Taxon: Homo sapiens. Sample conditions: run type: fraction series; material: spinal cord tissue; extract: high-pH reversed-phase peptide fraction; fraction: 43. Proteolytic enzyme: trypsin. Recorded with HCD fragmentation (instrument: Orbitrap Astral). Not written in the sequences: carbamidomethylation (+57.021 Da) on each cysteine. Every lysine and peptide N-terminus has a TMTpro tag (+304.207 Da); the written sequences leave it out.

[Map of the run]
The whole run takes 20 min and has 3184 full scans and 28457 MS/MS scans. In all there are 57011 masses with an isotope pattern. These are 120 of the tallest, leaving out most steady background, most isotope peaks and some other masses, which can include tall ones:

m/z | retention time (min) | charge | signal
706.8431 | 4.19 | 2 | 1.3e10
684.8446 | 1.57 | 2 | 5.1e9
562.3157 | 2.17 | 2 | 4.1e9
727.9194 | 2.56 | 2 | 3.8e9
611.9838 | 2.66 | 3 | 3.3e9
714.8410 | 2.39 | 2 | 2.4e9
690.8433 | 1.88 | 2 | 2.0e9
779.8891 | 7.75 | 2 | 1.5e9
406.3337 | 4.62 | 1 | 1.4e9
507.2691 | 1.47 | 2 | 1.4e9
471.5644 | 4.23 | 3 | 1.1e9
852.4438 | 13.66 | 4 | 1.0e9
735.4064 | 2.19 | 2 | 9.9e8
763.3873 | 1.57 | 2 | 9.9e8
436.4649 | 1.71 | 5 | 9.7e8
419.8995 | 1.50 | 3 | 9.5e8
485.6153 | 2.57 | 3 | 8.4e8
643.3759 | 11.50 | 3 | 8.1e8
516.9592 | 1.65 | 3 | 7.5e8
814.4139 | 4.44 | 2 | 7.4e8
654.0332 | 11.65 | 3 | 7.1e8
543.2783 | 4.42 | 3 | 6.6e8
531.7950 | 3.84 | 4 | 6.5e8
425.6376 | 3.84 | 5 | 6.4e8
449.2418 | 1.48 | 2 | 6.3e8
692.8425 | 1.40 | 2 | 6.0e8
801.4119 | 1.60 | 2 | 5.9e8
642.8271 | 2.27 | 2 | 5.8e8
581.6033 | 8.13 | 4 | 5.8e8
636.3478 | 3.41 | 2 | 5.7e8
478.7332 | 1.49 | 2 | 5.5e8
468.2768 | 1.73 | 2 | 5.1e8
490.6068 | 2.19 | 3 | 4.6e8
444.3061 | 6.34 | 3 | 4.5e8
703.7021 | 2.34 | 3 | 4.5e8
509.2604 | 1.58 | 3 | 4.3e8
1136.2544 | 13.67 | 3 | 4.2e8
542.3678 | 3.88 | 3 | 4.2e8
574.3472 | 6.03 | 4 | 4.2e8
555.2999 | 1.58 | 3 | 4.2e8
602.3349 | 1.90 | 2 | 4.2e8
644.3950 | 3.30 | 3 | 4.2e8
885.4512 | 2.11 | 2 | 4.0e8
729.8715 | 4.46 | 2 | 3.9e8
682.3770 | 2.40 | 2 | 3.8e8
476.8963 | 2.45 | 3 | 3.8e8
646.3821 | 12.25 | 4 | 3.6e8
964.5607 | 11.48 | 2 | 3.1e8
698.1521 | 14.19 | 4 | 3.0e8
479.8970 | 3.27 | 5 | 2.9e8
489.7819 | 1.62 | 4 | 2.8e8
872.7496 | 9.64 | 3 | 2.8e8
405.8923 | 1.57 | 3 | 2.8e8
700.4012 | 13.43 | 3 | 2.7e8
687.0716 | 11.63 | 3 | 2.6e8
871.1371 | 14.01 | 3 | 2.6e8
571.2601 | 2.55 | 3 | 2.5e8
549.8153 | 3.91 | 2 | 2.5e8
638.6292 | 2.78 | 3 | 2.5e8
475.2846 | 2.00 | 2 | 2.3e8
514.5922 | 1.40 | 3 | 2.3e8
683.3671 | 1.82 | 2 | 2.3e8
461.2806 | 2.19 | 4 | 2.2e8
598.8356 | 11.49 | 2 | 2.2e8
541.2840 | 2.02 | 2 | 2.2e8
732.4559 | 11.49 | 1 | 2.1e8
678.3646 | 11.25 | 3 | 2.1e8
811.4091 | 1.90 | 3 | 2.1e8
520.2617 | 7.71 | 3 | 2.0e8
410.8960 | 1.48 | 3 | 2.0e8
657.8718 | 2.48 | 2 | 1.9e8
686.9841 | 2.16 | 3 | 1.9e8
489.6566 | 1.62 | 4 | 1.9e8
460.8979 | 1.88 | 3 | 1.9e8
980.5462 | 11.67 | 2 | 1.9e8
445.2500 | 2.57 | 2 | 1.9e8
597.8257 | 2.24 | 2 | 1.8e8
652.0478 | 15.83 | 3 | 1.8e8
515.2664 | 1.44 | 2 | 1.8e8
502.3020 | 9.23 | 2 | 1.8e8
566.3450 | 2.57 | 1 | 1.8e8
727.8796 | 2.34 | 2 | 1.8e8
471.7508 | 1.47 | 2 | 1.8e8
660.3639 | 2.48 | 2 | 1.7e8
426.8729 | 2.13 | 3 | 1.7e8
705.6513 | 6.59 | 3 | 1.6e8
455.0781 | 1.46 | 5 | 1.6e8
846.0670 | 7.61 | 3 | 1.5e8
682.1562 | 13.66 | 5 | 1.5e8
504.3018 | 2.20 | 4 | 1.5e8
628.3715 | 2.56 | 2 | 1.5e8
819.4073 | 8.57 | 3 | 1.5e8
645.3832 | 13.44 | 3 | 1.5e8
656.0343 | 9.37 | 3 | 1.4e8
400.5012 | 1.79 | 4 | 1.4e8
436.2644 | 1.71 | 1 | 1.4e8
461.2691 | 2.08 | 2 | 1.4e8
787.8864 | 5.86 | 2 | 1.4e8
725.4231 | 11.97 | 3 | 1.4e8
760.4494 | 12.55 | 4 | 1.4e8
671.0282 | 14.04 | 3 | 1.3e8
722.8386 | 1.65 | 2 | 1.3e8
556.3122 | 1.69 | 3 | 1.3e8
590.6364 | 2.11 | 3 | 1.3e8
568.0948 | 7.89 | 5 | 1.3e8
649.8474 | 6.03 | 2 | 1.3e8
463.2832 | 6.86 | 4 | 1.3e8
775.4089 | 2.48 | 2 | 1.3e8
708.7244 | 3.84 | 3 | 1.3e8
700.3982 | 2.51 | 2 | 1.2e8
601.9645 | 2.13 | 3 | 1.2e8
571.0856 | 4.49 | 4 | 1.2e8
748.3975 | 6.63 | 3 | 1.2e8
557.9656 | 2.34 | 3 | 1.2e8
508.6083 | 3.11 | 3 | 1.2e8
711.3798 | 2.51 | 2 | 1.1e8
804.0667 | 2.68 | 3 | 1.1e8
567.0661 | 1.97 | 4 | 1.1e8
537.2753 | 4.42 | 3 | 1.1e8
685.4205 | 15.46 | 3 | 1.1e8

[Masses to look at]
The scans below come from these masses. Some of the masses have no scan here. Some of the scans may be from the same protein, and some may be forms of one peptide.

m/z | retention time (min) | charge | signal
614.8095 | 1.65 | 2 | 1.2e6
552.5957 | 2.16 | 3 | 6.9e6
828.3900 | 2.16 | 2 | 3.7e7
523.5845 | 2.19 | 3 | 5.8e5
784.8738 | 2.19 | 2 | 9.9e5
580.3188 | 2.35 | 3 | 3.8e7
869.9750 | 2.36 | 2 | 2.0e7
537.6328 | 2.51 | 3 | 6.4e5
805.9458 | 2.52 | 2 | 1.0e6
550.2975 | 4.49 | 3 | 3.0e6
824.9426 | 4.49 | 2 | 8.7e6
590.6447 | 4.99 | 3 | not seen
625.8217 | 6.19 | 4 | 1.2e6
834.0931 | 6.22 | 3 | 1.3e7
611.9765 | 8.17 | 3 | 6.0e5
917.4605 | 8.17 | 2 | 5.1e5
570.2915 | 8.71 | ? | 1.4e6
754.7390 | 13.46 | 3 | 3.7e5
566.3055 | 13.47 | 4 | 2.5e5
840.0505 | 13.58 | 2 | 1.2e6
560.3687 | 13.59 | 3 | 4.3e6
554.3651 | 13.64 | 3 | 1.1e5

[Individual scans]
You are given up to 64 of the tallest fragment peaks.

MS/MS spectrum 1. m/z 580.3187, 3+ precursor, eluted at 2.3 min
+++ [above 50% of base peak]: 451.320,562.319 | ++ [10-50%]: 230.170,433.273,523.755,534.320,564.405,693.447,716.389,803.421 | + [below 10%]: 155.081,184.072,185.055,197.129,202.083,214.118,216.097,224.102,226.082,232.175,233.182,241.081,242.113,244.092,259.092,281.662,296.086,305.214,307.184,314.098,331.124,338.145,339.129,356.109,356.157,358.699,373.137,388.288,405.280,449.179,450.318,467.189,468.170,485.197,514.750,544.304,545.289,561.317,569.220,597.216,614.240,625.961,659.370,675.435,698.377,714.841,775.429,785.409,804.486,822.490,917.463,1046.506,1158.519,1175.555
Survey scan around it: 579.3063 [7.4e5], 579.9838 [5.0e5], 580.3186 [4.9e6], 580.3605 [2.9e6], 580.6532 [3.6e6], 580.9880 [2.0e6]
Putative IDs:
1) QEPGSNEEIK | firm, 99%
Source protein: Phospholipid hydroperoxide glutathione peroxidase GPX4 (GPX4, P36969)
Peak labels:
- PG internal, 155.081
- SN-H2O internal, 184.072
- SN internal, 202.083
- NE-CO internal, 216.097
- PGS-H2O internal, 224.102
- NE-H2O internal, 226.082
- EE-H2O internal, 241.081
- PGS internal, 242.113
- NE internal, 244.092
- EE internal, 259.092
- intact tag, 305.214
- SNE internal, 331.124
- PGSN internal, 356.157
- NEE internal, 373.137
- a1, 405.280
- b1, 433.273
- y1, 451.320
- PGSNE internal, 485.197
- a2, 534.320
- b2-H2O, 544.304
- b2-NH3, 545.289
- b2, 562.319
- y2, 564.405
- PGSNEE internal, 614.240
- b3, 659.370
- y3-H2O, 675.435
- y3, 693.447
- b4-H2O, 698.377
- b4, 716.389
- a5, 775.429
- b5-H2O, 785.409
- b5, 803.421
- y4-H2O, 804.486
- y4, 822.490
- b6, 917.463
- b7, 1046.506
- b8-NH3, 1158.519
- b8, 1175.555

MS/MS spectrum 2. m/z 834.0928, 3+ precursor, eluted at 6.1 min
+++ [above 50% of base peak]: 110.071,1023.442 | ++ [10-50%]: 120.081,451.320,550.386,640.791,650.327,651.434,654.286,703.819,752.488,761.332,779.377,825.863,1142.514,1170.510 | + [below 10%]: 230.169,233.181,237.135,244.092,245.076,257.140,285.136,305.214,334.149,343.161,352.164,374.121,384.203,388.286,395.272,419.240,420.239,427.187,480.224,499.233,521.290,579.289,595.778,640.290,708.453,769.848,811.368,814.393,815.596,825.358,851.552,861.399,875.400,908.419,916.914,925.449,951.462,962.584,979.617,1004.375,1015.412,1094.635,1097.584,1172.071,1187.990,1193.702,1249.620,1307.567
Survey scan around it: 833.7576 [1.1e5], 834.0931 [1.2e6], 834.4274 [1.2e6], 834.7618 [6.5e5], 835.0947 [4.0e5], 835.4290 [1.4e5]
Putative IDs:
1) DTEEEDFHVDQVTTVK | firm, 99%
Source protein: Alpha-1-antitrypsin (SERPINA1, P01009)
Peak labels:
- Imm-H, 110.071
- Imm-F, 120.081
- HV internal, 237.135
- DQ internal, 244.092
- ED internal, 245.076
- FH-CO internal, 257.140
- FH internal, 285.136
- intact tag, 305.214
- VDQ internal, 343.161
- EED internal, 374.121
- FHV internal, 384.203
- b1, 420.239
- y1, 451.320
- b2, 521.290
- y2, 550.386
- b3, 650.327
- y3, 651.434
- b8++, 654.286
- b9++, 703.819
- y4, 752.488
- b10++, 761.332
- b4, 779.377
- b11++, 825.358
- y5, 851.552
- b5, 908.419
- b13-NH3++, 916.914
- y6-NH3, 962.584
- y6, 979.617
- b6, 1023.442
- y7, 1094.635
- a7, 1142.514
- b7, 1170.510
- y8, 1193.702
- b8, 1307.567

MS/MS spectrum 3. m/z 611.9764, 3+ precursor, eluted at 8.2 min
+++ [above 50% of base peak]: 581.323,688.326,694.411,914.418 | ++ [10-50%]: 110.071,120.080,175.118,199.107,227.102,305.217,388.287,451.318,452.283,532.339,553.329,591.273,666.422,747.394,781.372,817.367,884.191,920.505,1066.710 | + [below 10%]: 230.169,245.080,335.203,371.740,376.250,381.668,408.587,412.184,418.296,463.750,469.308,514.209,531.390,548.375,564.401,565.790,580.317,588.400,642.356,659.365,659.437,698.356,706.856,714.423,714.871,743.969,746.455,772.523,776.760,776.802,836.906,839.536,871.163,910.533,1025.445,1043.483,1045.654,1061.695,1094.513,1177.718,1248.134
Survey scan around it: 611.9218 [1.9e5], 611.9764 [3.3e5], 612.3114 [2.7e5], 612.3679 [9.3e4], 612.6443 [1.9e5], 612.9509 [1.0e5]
Putative IDs:
1) FEIPEPEPTEADR | firm, 99%
Source protein: Son of sevenless homolog 1 (SOS1, Q07889)
Peak labels:
- Imm-F, 120.080
- y1, 175.118
- PT internal, 199.107
- PE internal, 227.102
- b1, 452.283
- a2, 553.329
- b2, 581.323
- y5, 591.273
- a3, 666.422
- y6, 688.326
- b3, 694.411
- y7, 817.367
- y8, 914.418
- b5, 920.505
- y9-H2O, 1025.445

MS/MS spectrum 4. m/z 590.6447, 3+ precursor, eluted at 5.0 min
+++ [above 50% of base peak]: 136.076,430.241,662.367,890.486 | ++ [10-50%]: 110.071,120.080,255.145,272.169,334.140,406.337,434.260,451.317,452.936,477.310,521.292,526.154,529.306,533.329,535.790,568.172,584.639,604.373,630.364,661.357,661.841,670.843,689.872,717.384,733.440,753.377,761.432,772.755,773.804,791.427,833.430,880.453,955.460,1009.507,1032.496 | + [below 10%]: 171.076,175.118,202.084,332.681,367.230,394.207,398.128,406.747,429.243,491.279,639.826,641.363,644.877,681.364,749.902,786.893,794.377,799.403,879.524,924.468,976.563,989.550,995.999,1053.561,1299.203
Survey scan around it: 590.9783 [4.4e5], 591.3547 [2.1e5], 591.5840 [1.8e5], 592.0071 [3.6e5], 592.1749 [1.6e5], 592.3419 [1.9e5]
Putative IDs:
1) EVEVEYSTVASPR | firm, 99%
Source protein: CMRF35-like molecule 8 (CD300A, Q9UGN4)
Peak labels:
- Imm-Y, 136.076
- y1, 175.118
- y2-NH3, 255.145
- y2, 272.169
- y4, 430.241
- b1, 434.260
- y5, 529.306
- b2, 533.329
- p-H2O+++, 584.639
- y6, 630.364
- b3, 662.367
- y7, 717.384
- a4, 733.440
- b4, 761.432
- y8, 880.453
- b5, 890.486
- y9, 1009.507
- b6, 1053.561

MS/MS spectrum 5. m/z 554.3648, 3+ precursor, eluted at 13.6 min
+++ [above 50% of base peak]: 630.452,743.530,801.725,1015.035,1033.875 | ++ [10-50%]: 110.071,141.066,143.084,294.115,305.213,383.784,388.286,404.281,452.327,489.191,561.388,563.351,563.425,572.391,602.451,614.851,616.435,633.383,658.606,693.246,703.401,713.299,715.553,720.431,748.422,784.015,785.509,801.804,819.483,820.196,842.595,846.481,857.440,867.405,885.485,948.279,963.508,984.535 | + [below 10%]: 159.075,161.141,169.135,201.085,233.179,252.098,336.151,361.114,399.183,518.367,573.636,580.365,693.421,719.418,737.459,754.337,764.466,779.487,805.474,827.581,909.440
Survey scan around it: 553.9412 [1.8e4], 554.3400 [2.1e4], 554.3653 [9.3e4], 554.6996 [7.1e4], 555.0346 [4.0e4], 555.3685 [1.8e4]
Putative IDs:
1) VLILVVS[Dehydrated]AEK | tentative, 60%
2) VLILVVSAE[Dehydrated]K | speculative, 25%
3) something else | speculative, 15%
The fragments leave the site open.
Source protein: Diphosphomevalonate decarboxylase (MVD, P53602)
Peak labels under the best match:
- intact tag, 305.213
- b1, 404.281
- y2, 580.365
- a3, 602.451
- b3, 630.452
- y3-H2O, 633.383
- y4-NH3, 703.401
- y4, 720.431
- b4, 743.530
- y5, 819.483
- b5, 842.595

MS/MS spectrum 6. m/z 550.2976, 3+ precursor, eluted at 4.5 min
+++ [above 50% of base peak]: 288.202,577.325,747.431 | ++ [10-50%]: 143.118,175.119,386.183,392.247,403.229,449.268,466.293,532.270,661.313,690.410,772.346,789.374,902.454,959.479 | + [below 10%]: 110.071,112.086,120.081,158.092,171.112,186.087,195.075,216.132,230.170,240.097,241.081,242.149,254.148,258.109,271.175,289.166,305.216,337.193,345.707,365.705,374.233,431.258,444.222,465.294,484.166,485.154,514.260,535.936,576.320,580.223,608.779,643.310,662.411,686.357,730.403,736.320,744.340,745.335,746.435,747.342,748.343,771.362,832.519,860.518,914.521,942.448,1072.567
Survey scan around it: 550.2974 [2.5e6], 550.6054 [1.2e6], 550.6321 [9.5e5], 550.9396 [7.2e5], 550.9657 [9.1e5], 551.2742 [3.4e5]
Putative IDs:
1) SGQLGIQEEDLR | firm, 99%
Source protein: Secretogranin-2 (SCG2, P13521)
Peak labels:
- Imm-R-NH3, 112.086
- LG-CO internal, 143.118
- y1-NH3, 158.092
- LG internal, 171.112
- y1, 175.119
- GQ internal, 186.087
- QE-H2O internal, 240.097
- QL internal, 242.149
- QE internal, 258.109
- y2-NH3, 271.175
- y2, 288.202
- intact tag, 305.216
- y6-H2O++, 386.183
- b1, 392.247
- y3, 403.229
- b2-H2O, 431.258
- b2, 449.268
- y4-H2O, 514.260
- y4, 532.270
- b3, 577.325
- y5-H2O, 643.310
- y5, 661.313
- a4, 662.411
- b4, 690.410
- b5-NH3, 730.403
- b5, 747.431
- y6-H2O, 771.362
- y6-NH3, 772.346
- y6, 789.374
- a6, 832.519
- b6, 860.518
- y7, 902.454
- y8-NH3, 942.448
- y8, 959.479
- y9, 1072.567

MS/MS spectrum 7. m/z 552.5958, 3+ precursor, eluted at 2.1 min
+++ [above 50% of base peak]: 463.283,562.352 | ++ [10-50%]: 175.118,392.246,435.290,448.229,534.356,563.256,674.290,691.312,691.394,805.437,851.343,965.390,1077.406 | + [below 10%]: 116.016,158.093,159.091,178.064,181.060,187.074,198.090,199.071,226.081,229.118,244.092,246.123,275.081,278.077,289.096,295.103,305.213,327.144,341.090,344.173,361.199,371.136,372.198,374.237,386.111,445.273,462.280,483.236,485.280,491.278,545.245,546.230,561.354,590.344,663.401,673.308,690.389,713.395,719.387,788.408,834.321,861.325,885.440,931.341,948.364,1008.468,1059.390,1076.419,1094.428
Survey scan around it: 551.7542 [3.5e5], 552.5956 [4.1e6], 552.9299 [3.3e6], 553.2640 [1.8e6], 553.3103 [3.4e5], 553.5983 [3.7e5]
Putative IDs:
1) SAVENCQDSWR | firm, 99%
Source protein: 6-phosphogluconate dehydrogenase, decarboxylating (PGD, P52209)
Peak labels:
- y1-NH3, 158.093
- Imm-W, 159.091
- y1, 175.118
- EN-H2O internal, 226.081
- VE internal, 229.118
- EN internal, 244.092
- NC internal, 275.081
- CQ internal, 289.096
- intact tag, 305.213
- y2-NH3, 344.173
- y2, 361.199
- b1, 392.246
- a2, 435.290
- b2-H2O, 445.273
- y3, 448.229
- b2, 463.283
- a3, 534.356
- y4-H2O, 545.245
- y4-NH3, 546.230
- b3, 562.352
- y4, 563.256
- a4, 663.401
- y5-H2O, 673.308
- y5-NH3, 674.290
- y5, 691.312
- b4, 691.394
- b5-NH3, 788.408
- b5, 805.437
- y6-NH3, 834.321
- y6, 851.343
- y7-NH3, 948.364
- y7, 965.390
- y8-H2O, 1076.419
- y8-NH3, 1077.406
- y8, 1094.428

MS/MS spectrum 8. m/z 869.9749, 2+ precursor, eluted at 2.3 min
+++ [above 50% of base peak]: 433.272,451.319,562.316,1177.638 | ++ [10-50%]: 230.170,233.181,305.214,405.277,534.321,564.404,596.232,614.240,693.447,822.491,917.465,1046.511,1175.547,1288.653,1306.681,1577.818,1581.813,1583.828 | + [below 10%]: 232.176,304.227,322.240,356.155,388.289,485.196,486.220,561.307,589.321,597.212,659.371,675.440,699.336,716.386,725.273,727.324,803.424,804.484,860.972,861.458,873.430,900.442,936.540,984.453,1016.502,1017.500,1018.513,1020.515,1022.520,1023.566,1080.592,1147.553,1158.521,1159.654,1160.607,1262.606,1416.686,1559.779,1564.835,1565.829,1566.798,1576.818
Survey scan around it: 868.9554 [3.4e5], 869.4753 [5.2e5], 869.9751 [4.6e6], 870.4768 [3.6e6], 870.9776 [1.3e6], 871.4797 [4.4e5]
Same neutral mass as scan 1, at another charge and at about the same time. The peaks in common include that scan's b5, b6, b7, b8, y1, y2, y3 and y4.
Putative IDs:
1) QEPGSNEEIK | firm, 99%
Source protein: Phospholipid hydroperoxide glutathione peroxidase GPX4 (GPX4, P36969)
Peak labels:
- intact tag, 305.214
- PGSN internal, 356.155
- a1, 405.277
- b1, 433.272
- y1, 451.319
- PGSNE internal, 485.196
- NEEI internal, 486.220
- a2, 534.321
- b2, 562.316
- y2, 564.404
- y8++, 589.321
- PGSNEE internal, 614.240
- b3, 659.371
- y3-H2O, 675.440
- y3, 693.447
- b4, 716.386
- b5, 803.424
- y4-H2O, 804.484
- y4, 822.491
- p-H2O++, 860.972
- p-NH3++, 861.458
- b6-NH3, 900.442
- b6, 917.465
- y5, 936.540
- a7, 1018.513
- y6, 1023.566
- b7, 1046.511
- y7, 1080.592
- a8, 1147.553
- b8-NH3, 1158.521
- y8-NH3, 1160.607
- b8, 1175.547
- y8, 1177.638
- b9, 1288.653
- y9, 1306.681

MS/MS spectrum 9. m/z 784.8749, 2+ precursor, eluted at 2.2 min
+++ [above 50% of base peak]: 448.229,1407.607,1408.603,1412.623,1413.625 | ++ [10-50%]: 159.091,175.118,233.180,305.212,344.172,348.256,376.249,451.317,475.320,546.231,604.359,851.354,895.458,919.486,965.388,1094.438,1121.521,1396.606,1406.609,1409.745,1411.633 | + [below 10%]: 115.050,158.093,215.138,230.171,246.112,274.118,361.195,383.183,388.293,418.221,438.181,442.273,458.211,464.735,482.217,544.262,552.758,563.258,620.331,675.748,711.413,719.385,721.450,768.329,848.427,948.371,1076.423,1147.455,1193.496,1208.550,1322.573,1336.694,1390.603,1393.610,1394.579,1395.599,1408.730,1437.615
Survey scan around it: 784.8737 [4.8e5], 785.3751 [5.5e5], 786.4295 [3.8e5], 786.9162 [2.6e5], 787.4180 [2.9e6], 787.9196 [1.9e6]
Against scan 7, this peptide measures about 87.03 Da lighter. The two peak together, so the shorter may have broken off the longer in the ion source. Shared peaks include scan 7's y1, y2, y3, y4, y6, y7 and y8. Moved by the same mass: that scan's b2 to 376.249 (b1 here), b3 to 475.320 (b2 here), b4 to 604.359 (b3 here).
Putative IDs:
1) AVENCQDSWR | firm, 99%
Source protein: 6-phosphogluconate dehydrogenase, decarboxylating (PGD, P52209)
Peak labels:
- y1-NH3, 158.093
- Imm-W, 159.091
- y1, 175.118
- intact tag, 305.212
- y2-NH3, 344.172
- a1, 348.256
- y2, 361.195
- b1, 376.249
- y3, 448.229
- b2, 475.320
- y4-NH3, 546.231
- y4, 563.258
- b3, 604.359
- y6, 851.354
- y7-NH3, 948.371
- y7, 965.388
- y8-H2O, 1076.423
- y8, 1094.438
- b7, 1121.521
- y9, 1193.496
- b8, 1208.550

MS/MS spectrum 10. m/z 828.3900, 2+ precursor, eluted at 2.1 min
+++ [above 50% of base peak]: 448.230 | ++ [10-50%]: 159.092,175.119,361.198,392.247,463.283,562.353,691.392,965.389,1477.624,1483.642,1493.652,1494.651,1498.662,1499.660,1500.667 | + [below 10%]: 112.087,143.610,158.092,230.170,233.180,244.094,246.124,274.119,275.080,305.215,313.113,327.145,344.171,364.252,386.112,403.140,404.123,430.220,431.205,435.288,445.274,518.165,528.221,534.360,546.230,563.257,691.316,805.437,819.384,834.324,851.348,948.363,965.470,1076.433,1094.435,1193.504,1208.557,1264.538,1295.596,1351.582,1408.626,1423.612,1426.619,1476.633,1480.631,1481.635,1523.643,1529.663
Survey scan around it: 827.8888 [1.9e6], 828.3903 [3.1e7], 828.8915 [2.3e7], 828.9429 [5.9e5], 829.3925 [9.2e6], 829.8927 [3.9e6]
The same neutral mass as scan 7, at another charge and at about the same time. Recurring here: that scan's y1, y2, y3, y4, y5, y6, y7 and y8.
Putative IDs:
1) SAVENCQDSWR | firm, 99%
Source protein: 6-phosphogluconate dehydrogenase, decarboxylating (PGD, P52209)
Peak labels:
- Imm-R-NH3, 112.087
- y1-NH3, 158.092
- Imm-W, 159.092
- y1, 175.119
- EN internal, 244.094
- SW-CO internal, 246.124
- SW internal, 274.119
- NC internal, 275.080
- intact tag, 305.215
- y2-NH3, 344.171
- y2, 361.198
- a1, 364.252
- ENC-H2O internal, 386.112
- b1, 392.247
- NCQ internal, 403.140
- ENC internal, 404.123
- y3-H2O, 430.220
- y3-NH3, 431.205
- a2, 435.288
- b2-H2O, 445.274
- y3, 448.230
- b2, 463.283
- NCQD internal, 518.165
- a3, 534.360
- y4-NH3, 546.230
- b3, 562.353
- y4, 563.257
- y5, 691.316
- b4, 691.392
- b5, 805.437
- p-H2O++, 819.384
- y6-NH3, 834.324
- y6, 851.348
- y7-NH3, 948.363
- y7, 965.389
- b6, 965.470
- y8, 1094.435
- y9, 1193.504
- b8, 1208.557
- y10, 1264.538
- b9, 1295.596

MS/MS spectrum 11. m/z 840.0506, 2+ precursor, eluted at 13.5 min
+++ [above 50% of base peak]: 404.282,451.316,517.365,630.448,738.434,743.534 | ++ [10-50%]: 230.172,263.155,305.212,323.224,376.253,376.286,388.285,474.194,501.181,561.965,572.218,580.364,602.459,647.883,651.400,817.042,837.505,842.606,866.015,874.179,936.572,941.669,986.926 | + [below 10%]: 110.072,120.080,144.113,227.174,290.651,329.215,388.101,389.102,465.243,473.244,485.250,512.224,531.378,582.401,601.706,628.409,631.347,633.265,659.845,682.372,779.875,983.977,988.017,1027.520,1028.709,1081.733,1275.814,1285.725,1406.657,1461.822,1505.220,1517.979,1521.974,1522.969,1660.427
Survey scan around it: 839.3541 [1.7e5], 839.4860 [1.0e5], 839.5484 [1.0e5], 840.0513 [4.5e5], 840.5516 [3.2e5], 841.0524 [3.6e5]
Putative IDs:
1) VLILVVSAEK | firm, 99%
Source protein: Diphosphomevalonate decarboxylase (MVD, P53602)
Peak labels:
- LI internal, 227.174
- intact tag, 305.212
- a1, 376.286
- b1, 404.282
- y1, 451.316
- b2, 517.365
- y2, 580.364
- a3, 602.459
- b3, 630.448
- y3, 651.400
- y4, 738.434
- b4, 743.534
- y5, 837.505
- b5, 842.606
- y6, 936.572
- b6, 941.669
- b7, 1028.709
- b8-H2O, 1081.733
- y9, 1275.814

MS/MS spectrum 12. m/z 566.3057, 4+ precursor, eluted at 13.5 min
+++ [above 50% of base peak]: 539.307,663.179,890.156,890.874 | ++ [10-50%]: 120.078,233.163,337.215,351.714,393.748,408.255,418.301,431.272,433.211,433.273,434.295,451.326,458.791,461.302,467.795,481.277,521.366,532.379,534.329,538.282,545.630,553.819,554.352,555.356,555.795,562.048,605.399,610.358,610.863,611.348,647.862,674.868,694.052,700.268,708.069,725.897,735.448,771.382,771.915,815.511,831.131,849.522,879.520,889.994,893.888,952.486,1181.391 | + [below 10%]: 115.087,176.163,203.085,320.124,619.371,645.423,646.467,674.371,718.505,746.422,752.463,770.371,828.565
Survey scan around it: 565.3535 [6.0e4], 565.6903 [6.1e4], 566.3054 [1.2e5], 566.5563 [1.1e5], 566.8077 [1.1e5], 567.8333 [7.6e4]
Putative IDs:
1) HIFLFDGLMICCK | firm, 99%
Source protein: Son of sevenless homolog 1 (SOS1, Q07889)
Peak labels:
- Imm-F, 120.078
- FDG internal, 320.124
- b3++, 351.714
- b4++, 408.255
- LFDG internal, 433.211
- y1-NH3, 434.295
- y1, 451.326
- b6++, 539.307
- b2, 555.356
- p-NH3++++, 562.048
- y2, 611.348
- b10++, 746.422
- y3, 771.382
- b4, 815.511

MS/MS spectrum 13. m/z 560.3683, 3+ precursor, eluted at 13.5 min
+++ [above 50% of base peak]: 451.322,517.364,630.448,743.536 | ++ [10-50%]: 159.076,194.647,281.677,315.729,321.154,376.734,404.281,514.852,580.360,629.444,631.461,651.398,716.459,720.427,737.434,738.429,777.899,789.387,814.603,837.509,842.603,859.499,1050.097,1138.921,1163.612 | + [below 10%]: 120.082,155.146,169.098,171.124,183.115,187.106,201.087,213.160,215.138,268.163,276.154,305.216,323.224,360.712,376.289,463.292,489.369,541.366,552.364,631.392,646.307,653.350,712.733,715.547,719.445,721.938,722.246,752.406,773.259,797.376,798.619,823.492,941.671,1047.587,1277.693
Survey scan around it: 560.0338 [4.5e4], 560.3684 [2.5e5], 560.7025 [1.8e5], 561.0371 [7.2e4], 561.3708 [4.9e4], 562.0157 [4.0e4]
The same neutral mass as scan 11, in a different charge state and at about the same time. Shared peaks include scan 11's b4, b5, b6, y1, y2, y3, y4 and y5.
Putative IDs:
1) VLILVVSAEK | firm, 99%
Source protein: Diphosphomevalonate decarboxylase (MVD, P53602)
Peak labels:
- SA internal, 159.076
- VS-H2O internal, 169.098
- VS internal, 187.106
- AE internal, 201.087
- LV internal, 213.160
- y2-H2O++, 281.677
- intact tag, 305.216
- y4-H2O++, 360.712
- a1, 376.289
- b1, 404.281
- y1, 451.322
- a2, 489.369
- b2, 517.364
- y2, 580.360
- b3, 630.448
- y3, 651.398
- y4-H2O, 720.427
- y4, 738.429
- b4, 743.536
- a5, 814.603
- y5, 837.509
- b5, 842.603
- b6, 941.671

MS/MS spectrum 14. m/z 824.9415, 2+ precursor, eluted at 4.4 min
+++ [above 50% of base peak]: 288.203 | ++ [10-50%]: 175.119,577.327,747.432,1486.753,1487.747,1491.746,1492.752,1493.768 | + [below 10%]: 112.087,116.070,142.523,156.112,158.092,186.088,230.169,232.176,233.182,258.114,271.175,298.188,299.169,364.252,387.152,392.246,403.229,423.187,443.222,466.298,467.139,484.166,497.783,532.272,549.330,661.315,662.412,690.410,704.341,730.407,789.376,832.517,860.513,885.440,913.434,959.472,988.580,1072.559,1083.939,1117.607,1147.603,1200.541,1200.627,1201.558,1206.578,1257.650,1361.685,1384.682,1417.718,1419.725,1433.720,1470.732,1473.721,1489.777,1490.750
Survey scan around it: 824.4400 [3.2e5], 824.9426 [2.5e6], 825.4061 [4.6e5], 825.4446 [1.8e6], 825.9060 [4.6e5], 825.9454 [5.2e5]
The same neutral mass as scan 6, in a different charge state and at about the same time. Recurring here: scan 6's y1, y2, y3, y4, y5, y6, y8 and y9.
Putative IDs:
1) SGQLGIQEEDLR | firm, 99%
Source protein: Secretogranin-2 (SCG2, P13521)
Peak labels:
- Imm-R-NH3, 112.087
- y1-NH3, 158.092
- y1, 175.119
- GQ internal, 186.088
- y2-NH3, 271.175
- y2, 288.203
- GQL internal, 299.169
- a1, 364.252
- QEE internal, 387.152
- b1, 392.246
- y3, 403.229
- y7-NH3++, 443.222
- y4, 532.272
- a3, 549.330
- b3, 577.327
- y5, 661.315
- a4, 662.412
- b4, 690.410
- b5-NH3, 730.407
- b5, 747.432
- y6, 789.376
- a6, 832.517
- b6, 860.513
- y8, 959.472
- b7, 988.580
- y9, 1072.559
- b8, 1117.607
- y10, 1200.627
- y11, 1257.650
- b10, 1361.685

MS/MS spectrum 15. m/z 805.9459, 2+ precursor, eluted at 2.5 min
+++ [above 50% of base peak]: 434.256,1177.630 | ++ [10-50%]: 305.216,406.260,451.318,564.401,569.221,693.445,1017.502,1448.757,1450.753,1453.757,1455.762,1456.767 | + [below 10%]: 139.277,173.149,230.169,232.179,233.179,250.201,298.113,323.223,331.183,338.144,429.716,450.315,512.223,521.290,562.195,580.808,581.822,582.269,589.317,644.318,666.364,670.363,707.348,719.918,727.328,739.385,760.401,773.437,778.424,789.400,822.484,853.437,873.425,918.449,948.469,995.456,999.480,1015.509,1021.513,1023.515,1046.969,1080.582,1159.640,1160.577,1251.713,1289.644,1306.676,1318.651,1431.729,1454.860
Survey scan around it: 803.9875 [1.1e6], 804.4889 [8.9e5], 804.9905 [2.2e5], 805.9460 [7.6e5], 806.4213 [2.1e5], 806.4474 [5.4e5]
Compared with scan 1, this peptide measures about 128.06 Da lighter. Recurring here: that scan's y1, y2, y3 and y4. Shifted by that mass: scan 1's b2 to 434.256 (b1 here), b6 to 789.400 (b5 here), b7 to 918.449 (b6 here).
Putative IDs:
1) EPGSNEEIK | firm, 99%
Source protein: Phospholipid hydroperoxide glutathione peroxidase GPX4 (GPX4, P36969)
Peak labels:
- a1, 406.260
- b1, 434.256
- y1, 451.318
- y2, 564.401
- y8-NH3++, 580.808
- y8++, 589.317
- y3, 693.445
- b5, 789.400
- y4, 822.484
- b6, 918.449
- y7, 1080.582
- y8-H2O, 1159.640
- b8, 1160.577
- y8, 1177.630

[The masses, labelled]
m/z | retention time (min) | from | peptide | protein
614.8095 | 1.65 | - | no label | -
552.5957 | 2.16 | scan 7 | SAVENCQDSWR | PGD
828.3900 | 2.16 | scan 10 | SAVENCQDSWR | PGD
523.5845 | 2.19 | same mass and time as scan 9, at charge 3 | AVENCQDSWR | PGD
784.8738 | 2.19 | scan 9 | AVENCQDSWR | PGD
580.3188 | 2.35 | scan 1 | QEPGSNEEIK | GPX4
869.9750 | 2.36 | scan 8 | QEPGSNEEIK | GPX4
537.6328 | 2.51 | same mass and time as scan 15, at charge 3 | EPGSNEEIK | GPX4
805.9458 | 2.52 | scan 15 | EPGSNEEIK | GPX4
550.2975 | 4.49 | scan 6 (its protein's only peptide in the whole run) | SGQLGIQEEDLR | SCG2 (rests on one peptide)
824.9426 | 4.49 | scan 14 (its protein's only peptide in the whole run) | SGQLGIQEEDLR | SCG2 (rests on one peptide)
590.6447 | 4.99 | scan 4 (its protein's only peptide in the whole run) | EVEVEYSTVASPR | CD300A (rests on one peptide)
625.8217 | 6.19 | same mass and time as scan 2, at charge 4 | DTEEEDFHVDQVTTVK | SERPINA1
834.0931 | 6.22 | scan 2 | DTEEEDFHVDQVTTVK | SERPINA1
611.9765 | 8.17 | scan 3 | FEIPEPEPTEADR | SOS1
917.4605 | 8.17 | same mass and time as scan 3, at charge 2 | FEIPEPEPTEADR | SOS1
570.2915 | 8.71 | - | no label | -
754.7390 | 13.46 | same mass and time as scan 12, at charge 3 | HIFLFDGLMICCK | SOS1
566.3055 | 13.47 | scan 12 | HIFLFDGLMICCK | SOS1
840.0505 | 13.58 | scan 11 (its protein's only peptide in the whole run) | VLILVVSAEK | MVD (rests on one peptide)
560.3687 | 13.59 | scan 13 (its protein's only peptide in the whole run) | VLILVVSAEK | MVD (rests on one peptide)
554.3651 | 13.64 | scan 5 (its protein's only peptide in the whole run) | VLILVVS[Dehydrated]AEK (site uncertain) | MVD (rests on one peptide)

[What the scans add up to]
- Scans 1, 8 and 15: 2 peptides of Phospholipid hydroperoxide glutathione peroxidase GPX4 (GPX4, P36969). These scans cover residues 108-117 of its 197 residues.
- Scans 3 and 12: 2 peptides of Son of sevenless homolog 1 (SOS1, Q07889). These scans cover residues 460-472 and 648-660 of its 1333 residues.
- Scans 7, 9 and 10: 2 peptides of 6-phosphogluconate dehydrogenase, decarboxylating (PGD, P52209). These scans cover residues 397-407 of its 483 residues.